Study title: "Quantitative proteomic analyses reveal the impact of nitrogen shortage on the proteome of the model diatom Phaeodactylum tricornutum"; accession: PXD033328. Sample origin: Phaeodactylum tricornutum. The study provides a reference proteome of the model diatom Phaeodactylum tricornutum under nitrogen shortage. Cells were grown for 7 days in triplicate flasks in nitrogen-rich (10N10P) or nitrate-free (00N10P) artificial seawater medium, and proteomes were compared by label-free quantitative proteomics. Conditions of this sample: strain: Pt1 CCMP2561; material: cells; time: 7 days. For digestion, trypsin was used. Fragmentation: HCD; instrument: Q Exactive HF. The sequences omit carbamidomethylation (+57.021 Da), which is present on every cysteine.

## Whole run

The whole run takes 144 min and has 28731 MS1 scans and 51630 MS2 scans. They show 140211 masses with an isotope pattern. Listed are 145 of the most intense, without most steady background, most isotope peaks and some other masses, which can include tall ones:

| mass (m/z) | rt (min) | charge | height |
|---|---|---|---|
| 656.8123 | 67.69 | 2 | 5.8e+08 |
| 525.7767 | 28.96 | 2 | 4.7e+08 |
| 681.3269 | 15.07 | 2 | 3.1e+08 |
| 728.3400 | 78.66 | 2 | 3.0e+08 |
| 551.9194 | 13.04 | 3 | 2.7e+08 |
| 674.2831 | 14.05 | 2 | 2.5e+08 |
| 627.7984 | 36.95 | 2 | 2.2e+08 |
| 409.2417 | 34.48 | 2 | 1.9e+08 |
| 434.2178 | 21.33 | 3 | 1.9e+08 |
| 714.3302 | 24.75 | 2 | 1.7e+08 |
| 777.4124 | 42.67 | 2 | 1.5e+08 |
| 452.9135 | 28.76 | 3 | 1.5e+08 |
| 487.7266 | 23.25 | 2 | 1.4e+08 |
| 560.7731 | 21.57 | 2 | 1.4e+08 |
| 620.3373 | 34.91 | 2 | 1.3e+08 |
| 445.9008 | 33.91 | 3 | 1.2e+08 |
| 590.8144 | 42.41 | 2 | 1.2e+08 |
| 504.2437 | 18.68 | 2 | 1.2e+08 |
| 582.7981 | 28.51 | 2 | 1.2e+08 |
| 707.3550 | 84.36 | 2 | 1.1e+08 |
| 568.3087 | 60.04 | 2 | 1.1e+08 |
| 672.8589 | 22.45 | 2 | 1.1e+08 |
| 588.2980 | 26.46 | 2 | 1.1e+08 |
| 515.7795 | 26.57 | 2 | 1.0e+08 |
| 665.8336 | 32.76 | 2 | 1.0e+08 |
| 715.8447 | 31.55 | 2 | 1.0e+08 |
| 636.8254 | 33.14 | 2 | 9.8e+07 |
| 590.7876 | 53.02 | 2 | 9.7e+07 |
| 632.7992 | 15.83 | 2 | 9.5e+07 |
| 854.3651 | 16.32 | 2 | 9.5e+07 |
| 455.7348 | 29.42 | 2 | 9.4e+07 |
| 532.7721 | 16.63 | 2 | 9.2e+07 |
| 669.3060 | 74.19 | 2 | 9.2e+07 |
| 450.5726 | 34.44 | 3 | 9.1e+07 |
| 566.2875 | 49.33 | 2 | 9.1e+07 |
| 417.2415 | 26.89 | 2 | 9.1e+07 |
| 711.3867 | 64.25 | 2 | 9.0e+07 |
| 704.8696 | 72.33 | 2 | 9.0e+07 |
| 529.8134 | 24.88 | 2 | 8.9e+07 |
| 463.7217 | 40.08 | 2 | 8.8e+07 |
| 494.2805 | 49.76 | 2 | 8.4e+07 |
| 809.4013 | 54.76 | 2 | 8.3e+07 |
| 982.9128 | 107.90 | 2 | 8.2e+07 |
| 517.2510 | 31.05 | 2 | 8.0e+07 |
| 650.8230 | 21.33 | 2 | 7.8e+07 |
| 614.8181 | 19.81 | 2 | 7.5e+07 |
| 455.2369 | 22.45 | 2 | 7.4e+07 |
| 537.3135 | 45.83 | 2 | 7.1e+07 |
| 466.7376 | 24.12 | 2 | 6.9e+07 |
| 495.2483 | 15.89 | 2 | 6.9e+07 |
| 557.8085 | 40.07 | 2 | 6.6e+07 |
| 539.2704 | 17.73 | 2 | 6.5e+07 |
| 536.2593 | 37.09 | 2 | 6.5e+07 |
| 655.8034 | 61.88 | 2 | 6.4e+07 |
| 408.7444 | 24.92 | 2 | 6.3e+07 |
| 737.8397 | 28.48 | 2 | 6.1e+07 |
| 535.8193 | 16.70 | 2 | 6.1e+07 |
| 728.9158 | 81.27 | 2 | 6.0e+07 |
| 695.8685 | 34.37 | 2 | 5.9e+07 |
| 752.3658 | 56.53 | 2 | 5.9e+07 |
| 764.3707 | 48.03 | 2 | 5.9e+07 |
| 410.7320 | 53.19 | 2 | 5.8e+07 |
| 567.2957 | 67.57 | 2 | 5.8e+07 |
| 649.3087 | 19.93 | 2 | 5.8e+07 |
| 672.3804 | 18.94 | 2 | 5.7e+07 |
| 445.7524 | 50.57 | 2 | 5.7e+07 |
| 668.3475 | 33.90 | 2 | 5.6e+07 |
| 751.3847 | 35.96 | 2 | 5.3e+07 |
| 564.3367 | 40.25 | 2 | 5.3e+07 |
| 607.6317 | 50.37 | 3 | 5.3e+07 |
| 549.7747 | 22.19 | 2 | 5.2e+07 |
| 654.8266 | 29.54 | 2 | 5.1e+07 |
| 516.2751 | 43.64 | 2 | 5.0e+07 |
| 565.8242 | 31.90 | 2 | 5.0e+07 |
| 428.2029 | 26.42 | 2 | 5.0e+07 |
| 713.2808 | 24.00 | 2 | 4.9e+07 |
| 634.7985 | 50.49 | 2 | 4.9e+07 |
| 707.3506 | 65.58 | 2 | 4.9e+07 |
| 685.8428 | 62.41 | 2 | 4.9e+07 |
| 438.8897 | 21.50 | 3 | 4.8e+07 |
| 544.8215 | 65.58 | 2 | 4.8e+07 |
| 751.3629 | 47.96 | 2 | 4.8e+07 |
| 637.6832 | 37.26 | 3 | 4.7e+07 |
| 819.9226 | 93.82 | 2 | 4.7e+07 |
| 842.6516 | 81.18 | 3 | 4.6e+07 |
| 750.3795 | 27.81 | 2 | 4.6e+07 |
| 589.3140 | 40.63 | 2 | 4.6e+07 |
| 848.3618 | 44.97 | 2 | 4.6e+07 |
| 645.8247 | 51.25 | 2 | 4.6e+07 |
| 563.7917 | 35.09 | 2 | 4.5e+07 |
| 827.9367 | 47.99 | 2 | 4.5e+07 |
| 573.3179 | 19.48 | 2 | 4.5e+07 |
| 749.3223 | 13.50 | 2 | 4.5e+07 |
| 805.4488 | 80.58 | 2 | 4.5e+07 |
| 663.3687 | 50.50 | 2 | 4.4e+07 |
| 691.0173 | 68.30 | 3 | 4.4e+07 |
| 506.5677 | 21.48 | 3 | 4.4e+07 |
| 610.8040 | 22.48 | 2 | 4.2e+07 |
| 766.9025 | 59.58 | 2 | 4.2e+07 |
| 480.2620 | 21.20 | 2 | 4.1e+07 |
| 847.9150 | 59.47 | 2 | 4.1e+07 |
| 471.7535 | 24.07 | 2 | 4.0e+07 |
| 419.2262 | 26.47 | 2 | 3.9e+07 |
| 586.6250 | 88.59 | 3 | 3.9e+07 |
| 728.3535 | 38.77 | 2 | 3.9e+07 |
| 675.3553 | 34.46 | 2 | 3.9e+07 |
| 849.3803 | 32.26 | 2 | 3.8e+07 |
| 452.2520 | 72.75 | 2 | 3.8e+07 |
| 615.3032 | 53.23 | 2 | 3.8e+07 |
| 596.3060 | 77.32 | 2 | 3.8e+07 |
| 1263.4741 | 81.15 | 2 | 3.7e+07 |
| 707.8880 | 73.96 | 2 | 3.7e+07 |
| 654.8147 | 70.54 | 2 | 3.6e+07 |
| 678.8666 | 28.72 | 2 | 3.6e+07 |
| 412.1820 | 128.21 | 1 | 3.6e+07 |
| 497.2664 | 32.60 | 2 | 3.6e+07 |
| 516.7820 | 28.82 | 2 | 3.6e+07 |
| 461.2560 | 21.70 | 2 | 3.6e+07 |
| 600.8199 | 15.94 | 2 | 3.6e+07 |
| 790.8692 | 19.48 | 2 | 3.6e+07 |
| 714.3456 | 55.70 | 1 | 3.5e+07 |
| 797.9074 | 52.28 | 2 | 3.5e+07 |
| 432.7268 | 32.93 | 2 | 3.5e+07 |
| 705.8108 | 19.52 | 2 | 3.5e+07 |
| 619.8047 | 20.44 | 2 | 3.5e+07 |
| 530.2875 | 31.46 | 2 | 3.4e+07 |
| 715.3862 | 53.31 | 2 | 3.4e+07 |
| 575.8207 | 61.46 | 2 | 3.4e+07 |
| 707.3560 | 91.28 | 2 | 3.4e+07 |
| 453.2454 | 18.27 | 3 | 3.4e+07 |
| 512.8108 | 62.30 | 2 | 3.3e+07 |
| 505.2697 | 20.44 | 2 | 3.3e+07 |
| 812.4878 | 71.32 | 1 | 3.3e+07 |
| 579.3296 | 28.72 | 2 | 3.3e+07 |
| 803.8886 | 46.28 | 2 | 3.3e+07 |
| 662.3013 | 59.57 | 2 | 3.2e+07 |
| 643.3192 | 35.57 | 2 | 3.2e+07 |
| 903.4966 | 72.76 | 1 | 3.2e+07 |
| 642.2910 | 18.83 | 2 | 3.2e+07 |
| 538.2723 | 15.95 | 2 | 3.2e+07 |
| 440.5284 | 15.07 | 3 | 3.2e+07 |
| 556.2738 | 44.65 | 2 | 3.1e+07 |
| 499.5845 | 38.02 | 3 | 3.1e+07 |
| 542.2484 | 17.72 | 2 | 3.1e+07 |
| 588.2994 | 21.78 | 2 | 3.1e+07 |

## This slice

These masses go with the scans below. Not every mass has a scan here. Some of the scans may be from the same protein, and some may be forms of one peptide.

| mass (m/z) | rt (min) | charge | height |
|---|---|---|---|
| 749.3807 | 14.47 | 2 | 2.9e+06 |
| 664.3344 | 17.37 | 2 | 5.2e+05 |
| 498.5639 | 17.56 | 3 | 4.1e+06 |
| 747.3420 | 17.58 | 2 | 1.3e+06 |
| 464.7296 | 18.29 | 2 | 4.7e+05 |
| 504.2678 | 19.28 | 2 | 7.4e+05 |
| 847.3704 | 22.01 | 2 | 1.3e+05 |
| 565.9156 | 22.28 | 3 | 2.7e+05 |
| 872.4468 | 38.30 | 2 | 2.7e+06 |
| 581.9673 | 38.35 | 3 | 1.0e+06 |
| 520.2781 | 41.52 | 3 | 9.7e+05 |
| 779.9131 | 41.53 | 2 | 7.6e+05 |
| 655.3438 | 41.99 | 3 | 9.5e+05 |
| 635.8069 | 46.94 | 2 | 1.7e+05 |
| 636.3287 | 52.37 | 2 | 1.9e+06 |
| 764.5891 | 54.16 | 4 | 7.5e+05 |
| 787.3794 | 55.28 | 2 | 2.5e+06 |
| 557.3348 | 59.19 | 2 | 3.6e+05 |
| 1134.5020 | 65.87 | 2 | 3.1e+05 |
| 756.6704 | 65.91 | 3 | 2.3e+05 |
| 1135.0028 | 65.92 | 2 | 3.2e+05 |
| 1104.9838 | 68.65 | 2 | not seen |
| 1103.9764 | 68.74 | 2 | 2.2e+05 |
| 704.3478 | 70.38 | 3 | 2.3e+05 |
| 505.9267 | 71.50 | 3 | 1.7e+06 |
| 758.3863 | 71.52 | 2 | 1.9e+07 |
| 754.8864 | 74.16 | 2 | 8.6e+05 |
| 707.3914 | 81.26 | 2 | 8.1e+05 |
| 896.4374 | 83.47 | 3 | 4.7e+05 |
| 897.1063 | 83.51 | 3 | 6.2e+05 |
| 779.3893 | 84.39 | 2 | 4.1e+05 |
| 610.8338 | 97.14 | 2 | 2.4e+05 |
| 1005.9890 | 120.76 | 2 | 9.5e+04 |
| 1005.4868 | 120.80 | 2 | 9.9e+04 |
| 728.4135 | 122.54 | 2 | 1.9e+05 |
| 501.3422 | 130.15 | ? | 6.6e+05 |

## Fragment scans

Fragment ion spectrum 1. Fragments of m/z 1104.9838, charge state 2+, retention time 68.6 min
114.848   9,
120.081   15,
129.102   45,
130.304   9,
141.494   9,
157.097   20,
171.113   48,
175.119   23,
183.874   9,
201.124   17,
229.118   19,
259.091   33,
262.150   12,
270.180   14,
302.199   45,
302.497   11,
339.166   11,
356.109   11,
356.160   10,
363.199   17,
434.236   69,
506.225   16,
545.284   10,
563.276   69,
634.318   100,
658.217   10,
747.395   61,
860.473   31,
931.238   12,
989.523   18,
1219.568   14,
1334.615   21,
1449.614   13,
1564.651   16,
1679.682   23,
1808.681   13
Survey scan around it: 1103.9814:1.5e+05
Possible peptides:
- IGVEEDDDDDDELLAEATSR with an M+2 precursor [99%]
Assigned peaks:
ion	m/z
int GV-CO	129.10
int GV	157.10
b2	171.11
y1	175.12
int VE-CO	201.12
int VE	229.12
int EE	259.09
y2	262.15
b3	270.18
y3	363.20
y4	434.24
y5	563.28
y6	634.32
y7	747.40
y8	860.47
y9	989.52
y11	1219.57
y12	1334.62
y13	1449.61
y14	1564.65
y15	1679.68

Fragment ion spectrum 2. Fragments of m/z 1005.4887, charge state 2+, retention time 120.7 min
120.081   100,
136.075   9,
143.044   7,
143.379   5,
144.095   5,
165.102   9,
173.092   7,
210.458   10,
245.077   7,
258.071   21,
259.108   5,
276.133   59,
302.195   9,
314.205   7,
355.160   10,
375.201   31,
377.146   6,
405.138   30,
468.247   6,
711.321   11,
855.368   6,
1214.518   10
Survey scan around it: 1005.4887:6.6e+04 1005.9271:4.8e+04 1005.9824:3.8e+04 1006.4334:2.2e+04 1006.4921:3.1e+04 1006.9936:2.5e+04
Possible peptides:
- FQVLTPEQIQDYLDEAT [60%]
- other [40%]
Assigned peaks:
ion	m/z
imm. F	120.08
imm. Y	136.08
y2-H2O	173.09
int DE	245.08
b2-NH3	259.11
b2	276.13
int VLT	314.21
int PEQ	355.16
b3	375.20
int PEQI	468.25
y6	711.32

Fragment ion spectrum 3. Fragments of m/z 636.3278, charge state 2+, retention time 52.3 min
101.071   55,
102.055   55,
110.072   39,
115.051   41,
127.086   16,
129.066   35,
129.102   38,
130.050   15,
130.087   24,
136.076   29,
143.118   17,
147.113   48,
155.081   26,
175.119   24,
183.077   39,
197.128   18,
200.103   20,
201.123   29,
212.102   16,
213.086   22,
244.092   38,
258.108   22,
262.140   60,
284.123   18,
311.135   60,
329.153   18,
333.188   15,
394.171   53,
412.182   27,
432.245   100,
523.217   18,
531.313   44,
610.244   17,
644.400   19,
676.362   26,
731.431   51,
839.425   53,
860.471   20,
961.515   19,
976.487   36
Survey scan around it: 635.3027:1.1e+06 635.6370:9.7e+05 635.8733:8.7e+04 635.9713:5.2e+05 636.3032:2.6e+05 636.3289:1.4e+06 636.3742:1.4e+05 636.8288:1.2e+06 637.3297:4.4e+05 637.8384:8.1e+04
Possible peptides:
- [Gln->pyro-Glu]-QAQTESLVGLDK [99%]
Assigned peaks:
ion	m/z
imm. Q	101.07
imm. E	102.06
y1-H2O	129.10
y1-NH3	130.09
y1	147.11
a2	155.08
b2	183.08
int AQ	200.10
int SL	201.12
y2	262.14
b3	311.14
b4-H2O	394.17
b4	412.18
y4	432.25
b5-H2O	523.22
y5	531.31
b6-H2O	610.24
y6	644.40
y7	731.43
y8	860.47
y9	961.52
Another precursor seems to contribute: GGEIGAEQWHYTIESAR [z=3] - b2 115.05, y1 175.12, b3 244.09, y3 333.19, y6 676.36, y7 839.43, y8 976.49

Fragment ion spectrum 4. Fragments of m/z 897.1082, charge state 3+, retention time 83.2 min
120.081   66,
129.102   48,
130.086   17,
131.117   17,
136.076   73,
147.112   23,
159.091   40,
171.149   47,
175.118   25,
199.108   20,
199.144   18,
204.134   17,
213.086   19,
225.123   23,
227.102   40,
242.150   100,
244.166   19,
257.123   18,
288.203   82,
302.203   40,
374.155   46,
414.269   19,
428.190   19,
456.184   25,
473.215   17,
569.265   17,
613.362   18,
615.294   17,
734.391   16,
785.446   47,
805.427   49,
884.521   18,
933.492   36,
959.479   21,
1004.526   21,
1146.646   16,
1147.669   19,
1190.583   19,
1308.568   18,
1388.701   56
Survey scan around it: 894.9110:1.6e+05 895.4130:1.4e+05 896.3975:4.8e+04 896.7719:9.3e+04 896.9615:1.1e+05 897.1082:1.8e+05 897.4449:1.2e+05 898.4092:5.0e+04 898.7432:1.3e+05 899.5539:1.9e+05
Possible peptides:
- IN[Deamidated]GGSTDPGKENVVQDAAQAVFNAQR with an M+2 precursor [50%]
- INGGSTDPGKEN[Deamidated]VVQDAAQAVFNAQR with an M+2 precursor [5%]
- other [45%]
Assigned peaks (first sequence):
ion	m/z
imm. F	120.08
y1	175.12
y6	734.39
y7	805.43
y8	933.49
y9	1004.53
y11	1190.58

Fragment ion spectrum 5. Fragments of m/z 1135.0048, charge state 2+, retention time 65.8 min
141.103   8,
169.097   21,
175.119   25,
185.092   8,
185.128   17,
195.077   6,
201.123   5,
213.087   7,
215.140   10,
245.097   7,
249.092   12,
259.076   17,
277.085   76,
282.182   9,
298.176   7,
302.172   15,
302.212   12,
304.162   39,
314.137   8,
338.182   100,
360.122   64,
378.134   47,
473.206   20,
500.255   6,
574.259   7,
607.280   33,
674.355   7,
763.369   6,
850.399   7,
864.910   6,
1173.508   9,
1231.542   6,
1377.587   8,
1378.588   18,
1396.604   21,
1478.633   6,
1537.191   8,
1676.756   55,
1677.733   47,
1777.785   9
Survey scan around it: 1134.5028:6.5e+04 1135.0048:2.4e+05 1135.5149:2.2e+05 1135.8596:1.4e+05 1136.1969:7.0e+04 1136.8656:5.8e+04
Possible peptides:
- M[Oxidation]ETITPTTGFCYSGVGPDYR with an M+1 precursor [99%]
Assigned peaks:
ion	m/z
y1	175.12
b2-CH4SO	213.09
int TI	215.14
a2	249.09
b2-H2O	259.08
b2	277.09
b3-CH4SO	314.14
y2	338.18
b3-H2O	360.12
b3	378.13
b4-H2O	473.21
b5-H2O	574.26
y5	607.28
y7	763.37
y8	850.40
y10	1173.51
y12	1377.59
y12 M+1	1378.59
y13	1478.63
y15	1676.76
y16	1777.79

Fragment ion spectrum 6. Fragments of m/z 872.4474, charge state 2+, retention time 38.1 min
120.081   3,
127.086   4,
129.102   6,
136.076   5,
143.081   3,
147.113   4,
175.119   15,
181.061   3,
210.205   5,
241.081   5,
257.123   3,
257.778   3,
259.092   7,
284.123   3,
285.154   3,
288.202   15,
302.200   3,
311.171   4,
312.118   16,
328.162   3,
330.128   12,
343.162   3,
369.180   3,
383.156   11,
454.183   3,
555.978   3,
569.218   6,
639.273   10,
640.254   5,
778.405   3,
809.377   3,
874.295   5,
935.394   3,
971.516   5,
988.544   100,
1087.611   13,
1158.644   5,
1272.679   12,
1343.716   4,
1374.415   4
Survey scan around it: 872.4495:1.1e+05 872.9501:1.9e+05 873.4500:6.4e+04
Possible peptides:
- EEAAANAVPISTTSGGIR [99%]
Assigned peaks:
ion	m/z
int AA	143.08
y1	175.12
b2-H2O	241.08
int AAN	257.12
b2	259.09
int NAV	285.15
y2	288.20
b3-H2O	312.12
int AAAN	328.16
b3	330.13
int EAAA	343.16
b4-H2O	383.16
b6-NH3	569.22
b7-H2O	639.27
b7-NH3	640.25
y8	778.41
y10-NH3	971.52
y10	988.54
y11	1087.61
y12	1158.64
y13	1272.68
y14	1343.72

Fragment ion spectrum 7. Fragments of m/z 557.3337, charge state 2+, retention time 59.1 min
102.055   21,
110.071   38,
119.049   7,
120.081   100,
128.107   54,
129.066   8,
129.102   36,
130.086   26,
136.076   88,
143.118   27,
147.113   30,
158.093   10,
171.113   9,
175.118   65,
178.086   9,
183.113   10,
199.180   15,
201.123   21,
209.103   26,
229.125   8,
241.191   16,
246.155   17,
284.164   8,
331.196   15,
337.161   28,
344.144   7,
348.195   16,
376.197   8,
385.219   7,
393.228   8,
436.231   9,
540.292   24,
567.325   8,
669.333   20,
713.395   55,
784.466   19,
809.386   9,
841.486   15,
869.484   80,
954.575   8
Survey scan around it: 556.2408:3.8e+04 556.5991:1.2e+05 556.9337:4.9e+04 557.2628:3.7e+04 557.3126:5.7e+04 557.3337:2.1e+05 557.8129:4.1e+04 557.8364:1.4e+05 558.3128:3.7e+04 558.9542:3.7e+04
Possible peptides:
- RVEVTQVGIL [90%]
Assigned peaks:
ion	m/z
imm. E	102.06
b5-H2O^2	284.16
b6-H2O^2	348.20
b3	385.22
b5-H2O	567.33
b6	713.40
a8	841.49
b8	869.48
Another precursor seems to contribute: AHQVVEDGYEFFAR [z=3] - y1 175.12, b2 209.10, y2 246.16, b3 337.16, y3 393.23, b4 436.23, y4 540.29, y5 669.33

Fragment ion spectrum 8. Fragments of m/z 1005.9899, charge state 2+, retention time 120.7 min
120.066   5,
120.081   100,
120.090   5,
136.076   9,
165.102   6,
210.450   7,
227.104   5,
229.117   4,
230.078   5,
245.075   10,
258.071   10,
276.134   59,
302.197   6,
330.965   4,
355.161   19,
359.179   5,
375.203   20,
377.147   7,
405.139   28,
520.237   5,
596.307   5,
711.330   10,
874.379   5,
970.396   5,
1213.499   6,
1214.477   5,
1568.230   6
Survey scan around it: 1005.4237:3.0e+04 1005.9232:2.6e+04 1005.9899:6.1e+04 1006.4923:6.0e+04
Possible peptides:
- FQVLTPEQIQDYLDEAT with an M+1 precursor [75%]
- other [25%]
Assigned peaks:
ion	m/z
y1	120.07
imm. F	120.08
imm. Y	136.08
int PE	227.10
int LD	229.12
int DE	245.08
b2	276.13
int PEQ	355.16
b3	375.20
int IQDY	520.24
int PEQIQ	596.31
y6	711.33

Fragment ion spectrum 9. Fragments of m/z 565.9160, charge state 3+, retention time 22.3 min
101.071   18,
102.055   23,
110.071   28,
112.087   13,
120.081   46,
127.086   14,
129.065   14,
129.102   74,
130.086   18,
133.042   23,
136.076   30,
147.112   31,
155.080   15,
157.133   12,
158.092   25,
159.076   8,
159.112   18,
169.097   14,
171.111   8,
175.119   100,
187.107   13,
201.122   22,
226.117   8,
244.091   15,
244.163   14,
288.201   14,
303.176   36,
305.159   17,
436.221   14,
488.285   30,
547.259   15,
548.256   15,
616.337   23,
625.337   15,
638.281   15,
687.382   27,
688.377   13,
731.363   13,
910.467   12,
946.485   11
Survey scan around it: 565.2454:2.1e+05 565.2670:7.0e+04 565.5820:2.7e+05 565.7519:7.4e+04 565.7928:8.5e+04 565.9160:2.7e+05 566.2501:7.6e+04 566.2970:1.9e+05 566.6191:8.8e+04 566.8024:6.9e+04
Possible peptides:
- CTNVDECQAQAELR with an M+2 precursor [90%]
Assigned peaks:
ion	m/z
imm. Q	101.07
imm. E	102.06
imm. R-NH3	112.09
a1	133.04
y1-NH3	158.09
y1	175.12
y2	288.20
y4	488.29
y5	616.34
y6	687.38

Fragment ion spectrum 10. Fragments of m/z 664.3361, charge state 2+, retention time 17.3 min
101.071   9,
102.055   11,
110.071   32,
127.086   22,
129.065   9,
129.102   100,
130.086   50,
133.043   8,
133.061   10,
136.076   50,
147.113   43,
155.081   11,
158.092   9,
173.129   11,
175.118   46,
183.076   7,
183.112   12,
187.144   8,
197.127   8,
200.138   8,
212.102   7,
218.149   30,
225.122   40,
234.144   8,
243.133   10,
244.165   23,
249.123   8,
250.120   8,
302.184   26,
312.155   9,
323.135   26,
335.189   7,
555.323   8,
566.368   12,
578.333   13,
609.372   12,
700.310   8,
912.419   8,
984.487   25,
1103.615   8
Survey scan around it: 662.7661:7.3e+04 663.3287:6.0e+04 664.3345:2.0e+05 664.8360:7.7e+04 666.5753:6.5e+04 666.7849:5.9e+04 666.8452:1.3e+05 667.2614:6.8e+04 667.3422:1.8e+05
Possible peptides:
- [Acetyl]-SLTNNNSHSLAK [90%]
Assigned peaks:
ion	m/z
a1	102.06
imm. H	110.07
y1-H2O	129.10
y1-NH3	130.09
y1	147.11
y2-H2O	200.14
y2	218.15
b2-H2O	225.12
b2	243.13
y5	555.32
y9	984.49

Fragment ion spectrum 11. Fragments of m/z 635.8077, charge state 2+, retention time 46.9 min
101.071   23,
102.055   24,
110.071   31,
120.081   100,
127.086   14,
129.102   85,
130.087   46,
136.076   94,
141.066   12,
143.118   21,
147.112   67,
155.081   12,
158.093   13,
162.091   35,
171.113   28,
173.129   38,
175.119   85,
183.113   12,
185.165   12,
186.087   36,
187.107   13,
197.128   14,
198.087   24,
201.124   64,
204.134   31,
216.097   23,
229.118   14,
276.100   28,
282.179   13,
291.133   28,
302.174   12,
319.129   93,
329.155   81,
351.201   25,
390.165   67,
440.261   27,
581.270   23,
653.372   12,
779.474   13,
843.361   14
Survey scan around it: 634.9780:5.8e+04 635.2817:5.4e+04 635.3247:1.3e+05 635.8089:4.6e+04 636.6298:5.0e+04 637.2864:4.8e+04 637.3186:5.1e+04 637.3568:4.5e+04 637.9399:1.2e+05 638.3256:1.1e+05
Possible peptides:
- QSLVFDQYDR [65%]
- other [35%]
Assigned peaks:
ion	m/z
a1	101.07
imm. F	120.08
imm. Y	136.08
y1-NH3	158.09
y1	175.12
b2-H2O	198.09
b2	216.10
y4	581.27
y6	843.36

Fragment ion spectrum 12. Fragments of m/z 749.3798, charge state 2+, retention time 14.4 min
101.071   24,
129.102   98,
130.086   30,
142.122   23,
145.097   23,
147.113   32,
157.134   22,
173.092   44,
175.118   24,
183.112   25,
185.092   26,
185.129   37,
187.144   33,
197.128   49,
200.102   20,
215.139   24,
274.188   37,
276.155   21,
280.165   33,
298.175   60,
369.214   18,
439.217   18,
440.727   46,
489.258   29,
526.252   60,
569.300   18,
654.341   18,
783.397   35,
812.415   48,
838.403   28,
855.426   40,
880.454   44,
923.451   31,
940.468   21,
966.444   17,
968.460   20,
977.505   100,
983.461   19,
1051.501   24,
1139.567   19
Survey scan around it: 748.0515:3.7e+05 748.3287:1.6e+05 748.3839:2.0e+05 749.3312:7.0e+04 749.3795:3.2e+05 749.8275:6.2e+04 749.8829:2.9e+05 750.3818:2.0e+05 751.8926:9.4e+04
Possible peptides: unidentified

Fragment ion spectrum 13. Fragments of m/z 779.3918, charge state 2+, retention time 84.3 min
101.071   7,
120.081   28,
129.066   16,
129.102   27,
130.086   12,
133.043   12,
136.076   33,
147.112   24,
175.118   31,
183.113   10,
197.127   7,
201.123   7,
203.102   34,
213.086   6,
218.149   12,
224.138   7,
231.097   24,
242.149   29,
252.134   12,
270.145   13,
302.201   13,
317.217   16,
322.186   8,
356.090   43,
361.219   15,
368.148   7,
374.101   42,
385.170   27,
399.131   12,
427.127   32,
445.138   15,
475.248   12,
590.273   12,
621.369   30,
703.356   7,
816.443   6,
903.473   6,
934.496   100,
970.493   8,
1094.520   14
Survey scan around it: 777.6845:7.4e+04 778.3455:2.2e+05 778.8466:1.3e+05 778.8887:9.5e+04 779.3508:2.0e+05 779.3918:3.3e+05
Possible peptides:
- [Acetyl]-NLDAAQSILDAADAK [85%]
- other [15%]
Assigned peaks:
ion	m/z
imm. Q	101.07
a1	129.07
y1-H2O	129.10
y1-NH3	130.09
y1	147.11
y2-NH3	201.12
y2	218.15
a2	242.15
b2-H2O	252.13
b2	270.15
b3	385.17
y5	475.25
y6	590.27
y7	703.36
y8	816.44
y9	903.47

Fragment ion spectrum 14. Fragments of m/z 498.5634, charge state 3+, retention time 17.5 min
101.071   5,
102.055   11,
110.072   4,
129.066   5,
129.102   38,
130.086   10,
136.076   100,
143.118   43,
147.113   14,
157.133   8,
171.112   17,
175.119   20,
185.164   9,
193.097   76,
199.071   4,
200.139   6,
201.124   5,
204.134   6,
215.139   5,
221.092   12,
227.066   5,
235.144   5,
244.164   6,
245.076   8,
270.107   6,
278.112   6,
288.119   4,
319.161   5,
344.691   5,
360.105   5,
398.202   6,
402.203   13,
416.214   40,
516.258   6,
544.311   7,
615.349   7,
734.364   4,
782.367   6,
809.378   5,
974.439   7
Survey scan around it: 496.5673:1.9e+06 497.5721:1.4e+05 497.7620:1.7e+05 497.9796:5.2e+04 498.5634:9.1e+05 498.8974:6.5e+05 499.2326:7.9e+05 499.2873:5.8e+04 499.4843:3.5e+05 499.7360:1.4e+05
Possible peptides:
- GYGLEDDEAKPGDK [99%]
Assigned peaks:
ion	m/z
imm. E	102.06
y1-H2O	129.10
y1-NH3	130.09
imm. Y	136.08
int GL-CO	143.12
y1	147.11
int GL	171.11
a2	193.10
int AK	200.14
b2	221.09
int ED-H2O	227.07
int ED	245.08
int PGD	270.11
b3	278.11
y3	319.16
int EDD	360.11
y4-H2O	398.20
y4	416.21
y5	544.31
y6	615.35
y9	974.44

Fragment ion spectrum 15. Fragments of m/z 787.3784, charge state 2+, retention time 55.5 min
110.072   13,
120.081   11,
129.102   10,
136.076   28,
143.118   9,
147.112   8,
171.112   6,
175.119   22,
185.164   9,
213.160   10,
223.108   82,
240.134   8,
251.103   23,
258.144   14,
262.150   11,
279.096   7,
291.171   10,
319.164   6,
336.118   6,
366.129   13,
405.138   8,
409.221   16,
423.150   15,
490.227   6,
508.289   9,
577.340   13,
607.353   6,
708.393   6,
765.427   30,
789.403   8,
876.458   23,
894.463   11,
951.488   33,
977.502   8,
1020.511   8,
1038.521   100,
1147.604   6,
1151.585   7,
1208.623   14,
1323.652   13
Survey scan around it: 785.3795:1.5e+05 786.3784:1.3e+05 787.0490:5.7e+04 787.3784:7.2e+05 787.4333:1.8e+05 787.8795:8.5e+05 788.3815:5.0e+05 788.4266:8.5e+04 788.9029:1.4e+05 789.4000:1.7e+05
Possible peptides:
- SYDGISGEGTVVFSR [99%]
Assigned peaks:
ion	m/z
imm. F	120.08
imm. Y	136.08
int GI-CO	143.12
int GI	171.11
y1	175.12
a2	223.11
int GIS-H2O	240.13
b2	251.10
int GIS	258.14
y2	262.15
int YD	279.10
int YDG	336.12
b3	366.13
b4-H2O	405.14
y3	409.22
b4	423.15
y4	508.29
y5	607.35
y6	708.39
y7	765.43
y8-H2O	876.46
y8	894.46
y9	951.49
y10-H2O	1020.51
y10	1038.52
y12	1208.62
y13	1323.65

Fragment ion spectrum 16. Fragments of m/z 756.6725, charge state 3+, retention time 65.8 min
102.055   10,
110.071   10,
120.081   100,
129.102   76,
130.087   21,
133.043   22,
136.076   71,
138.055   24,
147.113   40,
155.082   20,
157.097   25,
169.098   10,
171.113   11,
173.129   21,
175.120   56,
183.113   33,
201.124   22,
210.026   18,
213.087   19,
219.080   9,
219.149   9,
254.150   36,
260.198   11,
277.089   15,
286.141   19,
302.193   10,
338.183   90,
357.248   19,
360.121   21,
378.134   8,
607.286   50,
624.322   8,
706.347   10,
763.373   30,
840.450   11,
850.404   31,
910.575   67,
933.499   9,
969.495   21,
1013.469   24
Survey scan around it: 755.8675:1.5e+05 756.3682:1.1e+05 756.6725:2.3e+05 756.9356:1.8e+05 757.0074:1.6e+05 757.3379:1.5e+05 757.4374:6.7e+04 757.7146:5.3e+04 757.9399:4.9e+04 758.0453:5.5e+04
Possible peptides:
- M[Oxidation]ETITPTTGFCYSGVGPDYR [90%]
Assigned peaks:
ion	m/z
imm. E	102.06
imm. F	120.08
int GV-CO	129.10
imm. C(cam)	133.04
imm. Y	136.08
int GP	155.08
int GV	157.10
y1	175.12
b2-CH4SO	213.09
int VGP	254.15
b2	277.09
y2	338.18
b3-H2O	360.12
b3	378.13
y5	607.29
y6	706.35
y7	763.37
y8	850.40
y9	1013.47

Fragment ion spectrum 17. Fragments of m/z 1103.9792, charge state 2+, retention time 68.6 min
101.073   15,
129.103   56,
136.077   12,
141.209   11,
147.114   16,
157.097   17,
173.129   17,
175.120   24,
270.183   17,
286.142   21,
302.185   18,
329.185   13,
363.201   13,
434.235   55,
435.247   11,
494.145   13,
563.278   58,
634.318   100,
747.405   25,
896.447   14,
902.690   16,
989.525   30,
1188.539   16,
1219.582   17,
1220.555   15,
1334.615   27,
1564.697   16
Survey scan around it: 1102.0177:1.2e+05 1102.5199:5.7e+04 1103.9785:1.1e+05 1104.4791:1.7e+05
Possible peptides:
- IGVEEDDDDDDELLAEATSR [99%]
Assigned peaks:
ion	m/z
int GV-CO	129.10
int GV	157.10
y1	175.12
b3	270.18
int GVE	286.14
y3	363.20
y4	434.24
y5	563.28
y6	634.32
y7	747.41
y9	989.53
y11	1219.58
y12	1334.62

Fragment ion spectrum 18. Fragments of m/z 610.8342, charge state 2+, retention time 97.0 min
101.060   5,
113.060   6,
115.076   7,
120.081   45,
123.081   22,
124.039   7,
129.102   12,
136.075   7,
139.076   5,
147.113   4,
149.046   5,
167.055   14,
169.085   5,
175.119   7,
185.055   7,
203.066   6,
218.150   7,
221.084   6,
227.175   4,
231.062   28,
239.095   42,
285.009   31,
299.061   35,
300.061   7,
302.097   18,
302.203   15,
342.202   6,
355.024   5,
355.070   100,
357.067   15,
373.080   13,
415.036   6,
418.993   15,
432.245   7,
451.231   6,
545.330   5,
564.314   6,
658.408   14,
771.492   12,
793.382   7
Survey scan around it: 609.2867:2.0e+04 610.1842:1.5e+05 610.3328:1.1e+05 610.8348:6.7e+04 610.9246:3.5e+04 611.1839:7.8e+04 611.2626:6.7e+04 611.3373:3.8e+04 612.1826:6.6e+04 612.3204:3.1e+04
Possible peptides:
- DDAFLLLDVAK with an M+1 precursor [99%]
Assigned peaks:
ion	m/z
imm. F	120.08
y1-H2O	129.10
y1	147.11
a2	203.07
y2	218.15
b2	231.06
b3	302.10
int LLD	342.20
y4	432.25
y5	545.33
y6	658.41
y7	771.49

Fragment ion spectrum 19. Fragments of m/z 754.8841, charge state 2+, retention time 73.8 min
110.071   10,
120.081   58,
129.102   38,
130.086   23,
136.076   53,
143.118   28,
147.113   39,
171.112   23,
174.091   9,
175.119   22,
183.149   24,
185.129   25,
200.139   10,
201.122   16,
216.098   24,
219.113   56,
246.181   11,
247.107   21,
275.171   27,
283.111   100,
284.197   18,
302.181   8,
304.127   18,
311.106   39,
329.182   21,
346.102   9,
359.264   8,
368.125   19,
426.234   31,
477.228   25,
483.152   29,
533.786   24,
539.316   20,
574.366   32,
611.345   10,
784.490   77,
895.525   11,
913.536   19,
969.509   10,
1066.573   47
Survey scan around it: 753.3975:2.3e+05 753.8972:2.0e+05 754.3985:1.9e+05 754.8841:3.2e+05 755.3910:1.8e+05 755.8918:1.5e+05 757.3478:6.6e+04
Possible peptides:
- M[Oxidation]YGDIEPISQLVK [99%]
Assigned peaks:
ion	m/z
y1-H2O	129.10
y1-NH3	130.09
imm. Y	136.08
y1	147.11
int IS	201.12
int SQ	216.10
y2	246.18
b2-CH4SO	247.11
a2	283.11
b3-CH4SO	304.13
b2	311.11
int ISQ	329.18
y3	359.26
b3	368.13
int PISQ	426.23
b4	483.15
int PISQL	539.32
y7	784.49
y8-H2O	895.53
y8	913.54

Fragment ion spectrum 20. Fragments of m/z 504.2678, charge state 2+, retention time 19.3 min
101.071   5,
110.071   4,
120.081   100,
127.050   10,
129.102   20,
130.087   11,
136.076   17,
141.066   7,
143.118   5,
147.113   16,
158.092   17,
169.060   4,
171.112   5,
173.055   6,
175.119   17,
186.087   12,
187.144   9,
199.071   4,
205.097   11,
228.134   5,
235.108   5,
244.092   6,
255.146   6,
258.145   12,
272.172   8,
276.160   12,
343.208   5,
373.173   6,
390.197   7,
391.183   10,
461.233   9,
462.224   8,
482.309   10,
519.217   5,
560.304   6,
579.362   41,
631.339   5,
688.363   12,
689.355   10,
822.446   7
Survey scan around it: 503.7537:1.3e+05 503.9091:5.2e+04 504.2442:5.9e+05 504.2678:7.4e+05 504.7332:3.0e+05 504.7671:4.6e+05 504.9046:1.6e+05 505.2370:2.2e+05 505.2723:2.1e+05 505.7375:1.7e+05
Possible peptides:
- NANEPPLPR [99%]
Assigned peaks:
ion	m/z
a2	158.09
b2-NH3	169.06
y1	175.12
b2	186.09
y2-NH3	255.15
y2	272.17
y4	482.31
y5	579.36
y7	822.45

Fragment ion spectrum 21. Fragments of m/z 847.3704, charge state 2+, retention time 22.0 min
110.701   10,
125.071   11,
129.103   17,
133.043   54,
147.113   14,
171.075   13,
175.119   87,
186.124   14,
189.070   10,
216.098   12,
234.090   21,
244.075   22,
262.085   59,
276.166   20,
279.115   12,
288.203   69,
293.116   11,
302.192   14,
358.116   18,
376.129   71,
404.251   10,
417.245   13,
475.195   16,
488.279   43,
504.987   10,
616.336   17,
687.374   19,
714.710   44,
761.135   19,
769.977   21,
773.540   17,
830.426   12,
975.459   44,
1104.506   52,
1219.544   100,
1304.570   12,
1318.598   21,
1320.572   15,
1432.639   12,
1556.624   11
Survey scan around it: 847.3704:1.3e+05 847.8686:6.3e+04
Possible peptides:
- CTNVDECQAQAELR [99%]
Assigned peaks:
ion	m/z
a1	133.04
y1	175.12
int TN	216.10
a2	234.09
b2-H2O	244.08
b2	262.09
y2	288.20
b3-H2O	358.12
b3	376.13
y3	417.25
b4	475.20
y4	488.28
y5	616.34
y6	687.37
y8	975.46
y9	1104.51
y10	1219.54
y11	1318.60
y12	1432.64

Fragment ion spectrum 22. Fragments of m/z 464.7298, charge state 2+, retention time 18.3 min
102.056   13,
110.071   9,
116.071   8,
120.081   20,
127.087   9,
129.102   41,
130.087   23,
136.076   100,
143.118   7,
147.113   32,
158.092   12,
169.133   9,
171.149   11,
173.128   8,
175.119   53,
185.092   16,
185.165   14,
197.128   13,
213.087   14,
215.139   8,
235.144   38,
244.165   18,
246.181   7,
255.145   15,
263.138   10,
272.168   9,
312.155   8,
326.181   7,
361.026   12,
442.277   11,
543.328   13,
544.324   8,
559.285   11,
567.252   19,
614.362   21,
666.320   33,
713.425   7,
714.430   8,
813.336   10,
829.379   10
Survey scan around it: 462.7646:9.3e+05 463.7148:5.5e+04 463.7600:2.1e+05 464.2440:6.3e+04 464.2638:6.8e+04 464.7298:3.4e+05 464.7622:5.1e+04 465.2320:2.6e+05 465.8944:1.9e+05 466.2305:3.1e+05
Possible peptides:
- VYVNYDR [95%]
Assigned peaks:
ion	m/z
imm. Y	136.08
y1-NH3	158.09
y1	175.12
a2	235.14
b2	263.14
y4	567.25
y5	666.32
y6	829.38

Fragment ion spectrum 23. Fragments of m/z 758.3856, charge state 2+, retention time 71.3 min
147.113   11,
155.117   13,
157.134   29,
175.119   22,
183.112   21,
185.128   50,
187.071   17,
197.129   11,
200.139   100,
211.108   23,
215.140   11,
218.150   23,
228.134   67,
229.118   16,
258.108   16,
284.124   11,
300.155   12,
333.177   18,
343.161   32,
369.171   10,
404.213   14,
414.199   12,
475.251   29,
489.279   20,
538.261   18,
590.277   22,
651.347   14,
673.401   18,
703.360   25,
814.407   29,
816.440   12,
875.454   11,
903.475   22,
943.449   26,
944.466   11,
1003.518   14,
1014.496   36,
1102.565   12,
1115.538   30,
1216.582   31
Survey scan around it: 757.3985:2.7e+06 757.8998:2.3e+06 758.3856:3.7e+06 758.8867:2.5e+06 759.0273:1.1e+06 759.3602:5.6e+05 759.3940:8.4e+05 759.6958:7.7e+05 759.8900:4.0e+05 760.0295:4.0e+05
Compared with scan 13, this peptide measures about 42.01 Da lighter. The peaks in common include that scan's y1, y2, y5, y6, y7, y8 and y9. Shifted by that mass: that scan's b2 to 228.13, b3 to 343.16.
Possible peptides:
- NLDAAQSILDAADAK [99%]
Assigned peaks:
ion	m/z
y1	147.11
int DA	187.07
a2	200.14
b2-NH3	211.11
y2	218.15
b2	228.13
int LD	229.12
int DAA	258.11
int LDA	300.16
y3	333.18
b3	343.16
y4	404.21
b4	414.20
y5	475.25
y6	590.28
y7	703.36
y8	816.44
y9	903.48
y11	1102.57
Another precursor seems to contribute: LALTTAEYLAYER [z=2] - y1 175.12, b2 185.13, y4 538.26, y5 651.35, y6 814.41, y7 943.45, y9 1115.54, y10 1216.58

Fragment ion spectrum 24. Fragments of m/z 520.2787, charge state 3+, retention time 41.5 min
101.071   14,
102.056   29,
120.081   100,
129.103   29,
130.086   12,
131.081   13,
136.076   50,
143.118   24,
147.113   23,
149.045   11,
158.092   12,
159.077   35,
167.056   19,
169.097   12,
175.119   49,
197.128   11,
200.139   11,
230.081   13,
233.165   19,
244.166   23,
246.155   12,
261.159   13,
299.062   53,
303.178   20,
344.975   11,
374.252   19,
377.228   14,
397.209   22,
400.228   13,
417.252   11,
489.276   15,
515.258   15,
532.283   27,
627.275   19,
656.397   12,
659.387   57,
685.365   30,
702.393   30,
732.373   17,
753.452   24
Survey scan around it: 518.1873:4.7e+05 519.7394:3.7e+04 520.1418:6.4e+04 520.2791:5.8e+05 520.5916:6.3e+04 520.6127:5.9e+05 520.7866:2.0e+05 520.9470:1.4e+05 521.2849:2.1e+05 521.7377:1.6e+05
Possible peptides:
- QAQTESLVGLDK[Carbamyl]AR [40%]
- other [60%]
Assigned peaks:
ion	m/z
a1	101.07
imm. E	102.06
y1-NH3	158.09
y1	175.12
y2	246.16
y3-NH3	400.23
y3	417.25
y4-NH3	515.26
y4	532.28
b6-H2O	627.28
y6-NH3	685.37
y6	702.39

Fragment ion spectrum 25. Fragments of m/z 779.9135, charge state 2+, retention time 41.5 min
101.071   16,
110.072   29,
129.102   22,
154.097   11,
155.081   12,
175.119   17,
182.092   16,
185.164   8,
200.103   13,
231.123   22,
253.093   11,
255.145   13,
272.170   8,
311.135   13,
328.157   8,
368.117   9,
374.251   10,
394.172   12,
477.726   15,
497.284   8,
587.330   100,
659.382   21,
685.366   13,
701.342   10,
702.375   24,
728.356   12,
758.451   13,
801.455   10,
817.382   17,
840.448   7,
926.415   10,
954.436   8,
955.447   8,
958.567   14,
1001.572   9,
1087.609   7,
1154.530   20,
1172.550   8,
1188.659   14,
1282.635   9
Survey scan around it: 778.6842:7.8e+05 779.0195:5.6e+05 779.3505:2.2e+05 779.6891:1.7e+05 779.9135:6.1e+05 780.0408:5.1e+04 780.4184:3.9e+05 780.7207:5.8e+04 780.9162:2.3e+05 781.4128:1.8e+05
Possible peptides: no peptide assigned

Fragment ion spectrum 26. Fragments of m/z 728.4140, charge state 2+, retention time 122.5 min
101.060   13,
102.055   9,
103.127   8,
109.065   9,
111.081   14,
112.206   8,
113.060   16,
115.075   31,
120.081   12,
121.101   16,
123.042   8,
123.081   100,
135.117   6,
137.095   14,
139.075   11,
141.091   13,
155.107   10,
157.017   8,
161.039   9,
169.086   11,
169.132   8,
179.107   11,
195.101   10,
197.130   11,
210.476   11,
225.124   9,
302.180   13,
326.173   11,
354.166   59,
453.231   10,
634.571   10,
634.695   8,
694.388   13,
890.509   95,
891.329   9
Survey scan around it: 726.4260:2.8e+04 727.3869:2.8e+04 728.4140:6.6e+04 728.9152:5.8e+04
Possible peptides:
- [Gln->pyro-Glu]-QLEVLPVFGITTR [90%]
Assigned peaks:
ion	m/z
imm. E	102.06
imm. F	120.08
a2	197.13
b2	225.12
a3	326.17
b3	354.17
b4	453.23
y6	694.39
y8	890.51

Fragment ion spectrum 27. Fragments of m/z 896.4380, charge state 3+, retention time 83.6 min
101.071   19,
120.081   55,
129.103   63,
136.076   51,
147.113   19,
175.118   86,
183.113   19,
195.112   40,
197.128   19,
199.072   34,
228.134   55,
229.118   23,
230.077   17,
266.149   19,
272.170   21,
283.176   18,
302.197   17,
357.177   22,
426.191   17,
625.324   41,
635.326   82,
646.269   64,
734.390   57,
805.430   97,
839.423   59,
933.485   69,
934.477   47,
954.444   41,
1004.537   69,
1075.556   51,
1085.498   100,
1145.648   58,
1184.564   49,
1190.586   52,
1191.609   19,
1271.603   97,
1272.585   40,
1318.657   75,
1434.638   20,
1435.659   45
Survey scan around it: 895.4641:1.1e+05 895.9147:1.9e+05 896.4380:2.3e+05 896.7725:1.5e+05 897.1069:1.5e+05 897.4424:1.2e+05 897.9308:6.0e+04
Possible peptides:
- IN[Deamidated]GGSTDPGKENVVQDAAQAVFNAQR [85%]
- other [15%]
Assigned peaks:
ion	m/z
imm. Q	101.07
imm. F	120.08
y1	175.12
int VQ	228.13
b2	229.12
int N[Deamidated]GG	230.08
int PGK	283.18
int PGKENV	625.32
y5	635.33
b7	646.27
y6	734.39
y7	805.43
y8	933.49
y9	1004.54
y10	1075.56
b24-NH3^2	1184.56
y11	1190.59
y12	1318.66

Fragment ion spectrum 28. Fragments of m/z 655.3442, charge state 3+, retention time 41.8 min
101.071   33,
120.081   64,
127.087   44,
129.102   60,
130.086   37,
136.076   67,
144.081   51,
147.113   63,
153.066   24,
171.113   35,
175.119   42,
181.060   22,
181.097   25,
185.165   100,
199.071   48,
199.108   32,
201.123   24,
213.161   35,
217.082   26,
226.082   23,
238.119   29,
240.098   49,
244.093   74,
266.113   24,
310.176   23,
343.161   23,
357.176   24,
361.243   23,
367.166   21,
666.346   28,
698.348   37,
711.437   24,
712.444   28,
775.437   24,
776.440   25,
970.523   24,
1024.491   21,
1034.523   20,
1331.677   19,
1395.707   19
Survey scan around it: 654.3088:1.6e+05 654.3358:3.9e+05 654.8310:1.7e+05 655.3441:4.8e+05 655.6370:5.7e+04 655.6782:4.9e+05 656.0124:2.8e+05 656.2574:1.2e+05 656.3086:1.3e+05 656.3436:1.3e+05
Possible peptides:
- IVQDLPTYAVERPTSM[Oxidation]K [90%]
Assigned peaks:
ion	m/z
imm. Q	101.07
y1-H2O	129.10
y1-NH3	130.09
imm. Y	136.08
y1	147.11
a2	185.17
b2	213.16
int VQD	343.16
int QDL	357.18
y12^2	698.35
y9	1034.52
y12	1395.71

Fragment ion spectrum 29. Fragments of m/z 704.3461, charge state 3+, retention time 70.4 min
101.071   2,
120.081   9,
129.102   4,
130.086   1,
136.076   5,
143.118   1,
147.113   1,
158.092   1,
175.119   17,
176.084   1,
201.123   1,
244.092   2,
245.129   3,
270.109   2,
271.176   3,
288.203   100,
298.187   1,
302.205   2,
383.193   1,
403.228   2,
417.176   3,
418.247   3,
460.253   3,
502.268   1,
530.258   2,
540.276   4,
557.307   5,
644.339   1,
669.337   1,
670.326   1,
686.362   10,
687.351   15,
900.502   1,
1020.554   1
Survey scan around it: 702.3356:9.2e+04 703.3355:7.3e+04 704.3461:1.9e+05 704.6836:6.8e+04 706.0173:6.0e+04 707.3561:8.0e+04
Possible peptides:
- ADQFAGQNELHQLQNELR [35%]
- other [65%]
Assigned peaks:
ion	m/z
imm. Q	101.07
imm. F	120.08
y1-NH3	158.09
y1	175.12
int DQ	244.09
y2-NH3	271.18
y2	288.20
y7	900.50

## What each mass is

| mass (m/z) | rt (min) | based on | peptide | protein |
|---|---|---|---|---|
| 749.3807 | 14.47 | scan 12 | no label | - |
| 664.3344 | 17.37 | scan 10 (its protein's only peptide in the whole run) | [Acetyl]-SLTNNNSHSLAK | Uncharacterized protein (A0A8J9X4U8) (rests on one peptide) |
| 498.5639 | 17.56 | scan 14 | GYGLEDDEAKPGDK | Uncharacterized protein (A0A8J9S2L5) |
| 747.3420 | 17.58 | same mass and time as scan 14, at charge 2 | GYGLEDDEAKPGDK | Uncharacterized protein (A0A8J9S2L5) |
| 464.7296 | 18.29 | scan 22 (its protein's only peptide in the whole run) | VYVNYDR | glutathione gamma-glutamylcysteinyltransferase (B7GCL1) (rests on one peptide) |
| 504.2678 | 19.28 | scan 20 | NANEPPLPR | Uncharacterized protein (B7G3J3) |
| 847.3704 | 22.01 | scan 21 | CTNVDECQAQAELR | Uncharacterized protein (A0A8J9S2L5) |
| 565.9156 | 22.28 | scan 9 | CTNVDECQAQAELR with an M+2 precursor | Uncharacterized protein (A0A8J9S2L5) |
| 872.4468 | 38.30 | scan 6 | EEAAANAVPISTTSGGIR | Uncharacterized protein (A0A8J9S2L5) |
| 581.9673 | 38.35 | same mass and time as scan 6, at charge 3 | EEAAANAVPISTTSGGIR | Uncharacterized protein (A0A8J9S2L5) |
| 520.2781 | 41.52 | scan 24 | QAQTESLVGLDK[Carbamyl]AR (only a guess) | Chromosome partition protein Smc (B7GBI3), if the peptide is right |
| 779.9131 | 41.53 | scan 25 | no label | - |
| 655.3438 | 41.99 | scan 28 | IVQDLPTYAVERPTSM[Oxidation]K | Uncharacterized protein (B7G3J3) |
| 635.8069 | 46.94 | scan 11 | QSLVFDQYDR (uncertain) | RING-type E3 ubiquitin transferase (B7G654), if the peptide is right |
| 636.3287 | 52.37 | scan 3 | [Gln->pyro-Glu]-QAQTESLVGLDK | Chromosome partition protein Smc (B7GBI3) |
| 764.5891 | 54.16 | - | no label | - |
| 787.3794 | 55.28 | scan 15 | SYDGISGEGTVVFSR | Uncharacterized protein (A0A8J9S2L5) |
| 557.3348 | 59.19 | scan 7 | RVEVTQVGIL | Uncharacterized protein (B7G3J3) |
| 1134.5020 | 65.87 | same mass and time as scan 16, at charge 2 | M[Oxidation]ETITPTTGFCYSGVGPDYR | Proteasome alpha-type subunits domain-containing protein (B7GC84) |
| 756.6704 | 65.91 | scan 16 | M[Oxidation]ETITPTTGFCYSGVGPDYR | Proteasome alpha-type subunits domain-containing protein (B7GC84) |
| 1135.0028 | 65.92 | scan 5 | M[Oxidation]ETITPTTGFCYSGVGPDYR with an M+1 precursor | Proteasome alpha-type subunits domain-containing protein (B7GC84) |
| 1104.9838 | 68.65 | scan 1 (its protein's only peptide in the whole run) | IGVEEDDDDDDELLAEATSR with an M+2 precursor | DIX domain-containing protein (B7FWM1) (rests on one peptide) |
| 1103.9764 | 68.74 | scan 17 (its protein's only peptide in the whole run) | IGVEEDDDDDDELLAEATSR | DIX domain-containing protein (B7FWM1) (rests on one peptide) |
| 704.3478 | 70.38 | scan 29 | ADQFAGQNELHQLQNELR (only a guess) | RING-type E3 ubiquitin transferase (B7G654), if the peptide is right |
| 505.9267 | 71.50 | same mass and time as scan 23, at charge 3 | NLDAAQSILDAADAK | Chromosome partition protein Smc (B7GBI3) |
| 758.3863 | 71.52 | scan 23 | NLDAAQSILDAADAK | Chromosome partition protein Smc (B7GBI3) |
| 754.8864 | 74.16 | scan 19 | M[Oxidation]YGDIEPISQLVK | Proteasome alpha-type subunits domain-containing protein (B7GC84) |
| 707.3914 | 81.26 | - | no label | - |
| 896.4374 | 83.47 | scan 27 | IN[Deamidated]GGSTDPGKENVVQDAAQAVFNAQR | Uncharacterized protein (B7G3J3) |
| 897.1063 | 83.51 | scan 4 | IN[Deamidated]GGSTDPGKENVVQDAAQAVFNAQR with an M+2 precursor (uncertain) | Uncharacterized protein (B7G3J3), if the peptide is right |
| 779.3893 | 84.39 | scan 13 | [Acetyl]-NLDAAQSILDAADAK | Chromosome partition protein Smc (B7GBI3) |
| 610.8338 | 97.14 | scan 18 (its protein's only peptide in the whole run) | DDAFLLLDVAK with an M+1 precursor | glutathione gamma-glutamylcysteinyltransferase (B7GCL1) (rests on one peptide) |
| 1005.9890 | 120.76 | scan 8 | FQVLTPEQIQDYLDEAT with an M+1 precursor (uncertain) | Proteasome alpha-type subunits domain-containing protein (B7GC84), if the peptide is right |
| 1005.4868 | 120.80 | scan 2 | FQVLTPEQIQDYLDEAT (uncertain) | Proteasome alpha-type subunits domain-containing protein (B7GC84), if the peptide is right |
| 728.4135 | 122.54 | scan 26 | [Gln->pyro-Glu]-QLEVLPVFGITTR | Uncharacterized protein (B7G3J3) |
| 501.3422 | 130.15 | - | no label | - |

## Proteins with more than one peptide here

- Scans 3, 13 and 23: 2 peptides of Chromosome partition protein Smc (PHATRDRAFT_40467, B7GBI3). These scans cover residues 73-87 and 156-167 of its 328 residues. Scan 24 may belong here too.
- Scans 5, 16 and 19: 2 peptides of Proteasome alpha-type subunits domain-containing protein (PHATRDRAFT_49897, B7GC84). These scans cover residues 65-84 and 100-112 of its 236 residues. Scans 2 and 8 may belong here too.
- Scans 6, 9, 14, 15 and 21: 4 peptides of Uncharacterized protein (PTTT1_LOCUS14880, A0A8J9S2L5). These scans cover residues 110-123, 129-146 and 177-205 of its 322 residues.
- Scans 7, 20, 26, 27 and 28: 5 peptides of Uncharacterized protein (PHATRDRAFT_47491, B7G3J3). These scans cover residues 82-90, 103-115, 143-185 and 211-220 of its 220 residues. Scan 4 may belong here too.
- Scans 18 and 22: 2 peptides of glutathione gamma-glutamylcysteinyltransferase (PHATRDRAFT_50006, B7GCL1). These scans cover residues 616-622 and 643-653 of its 735 residues.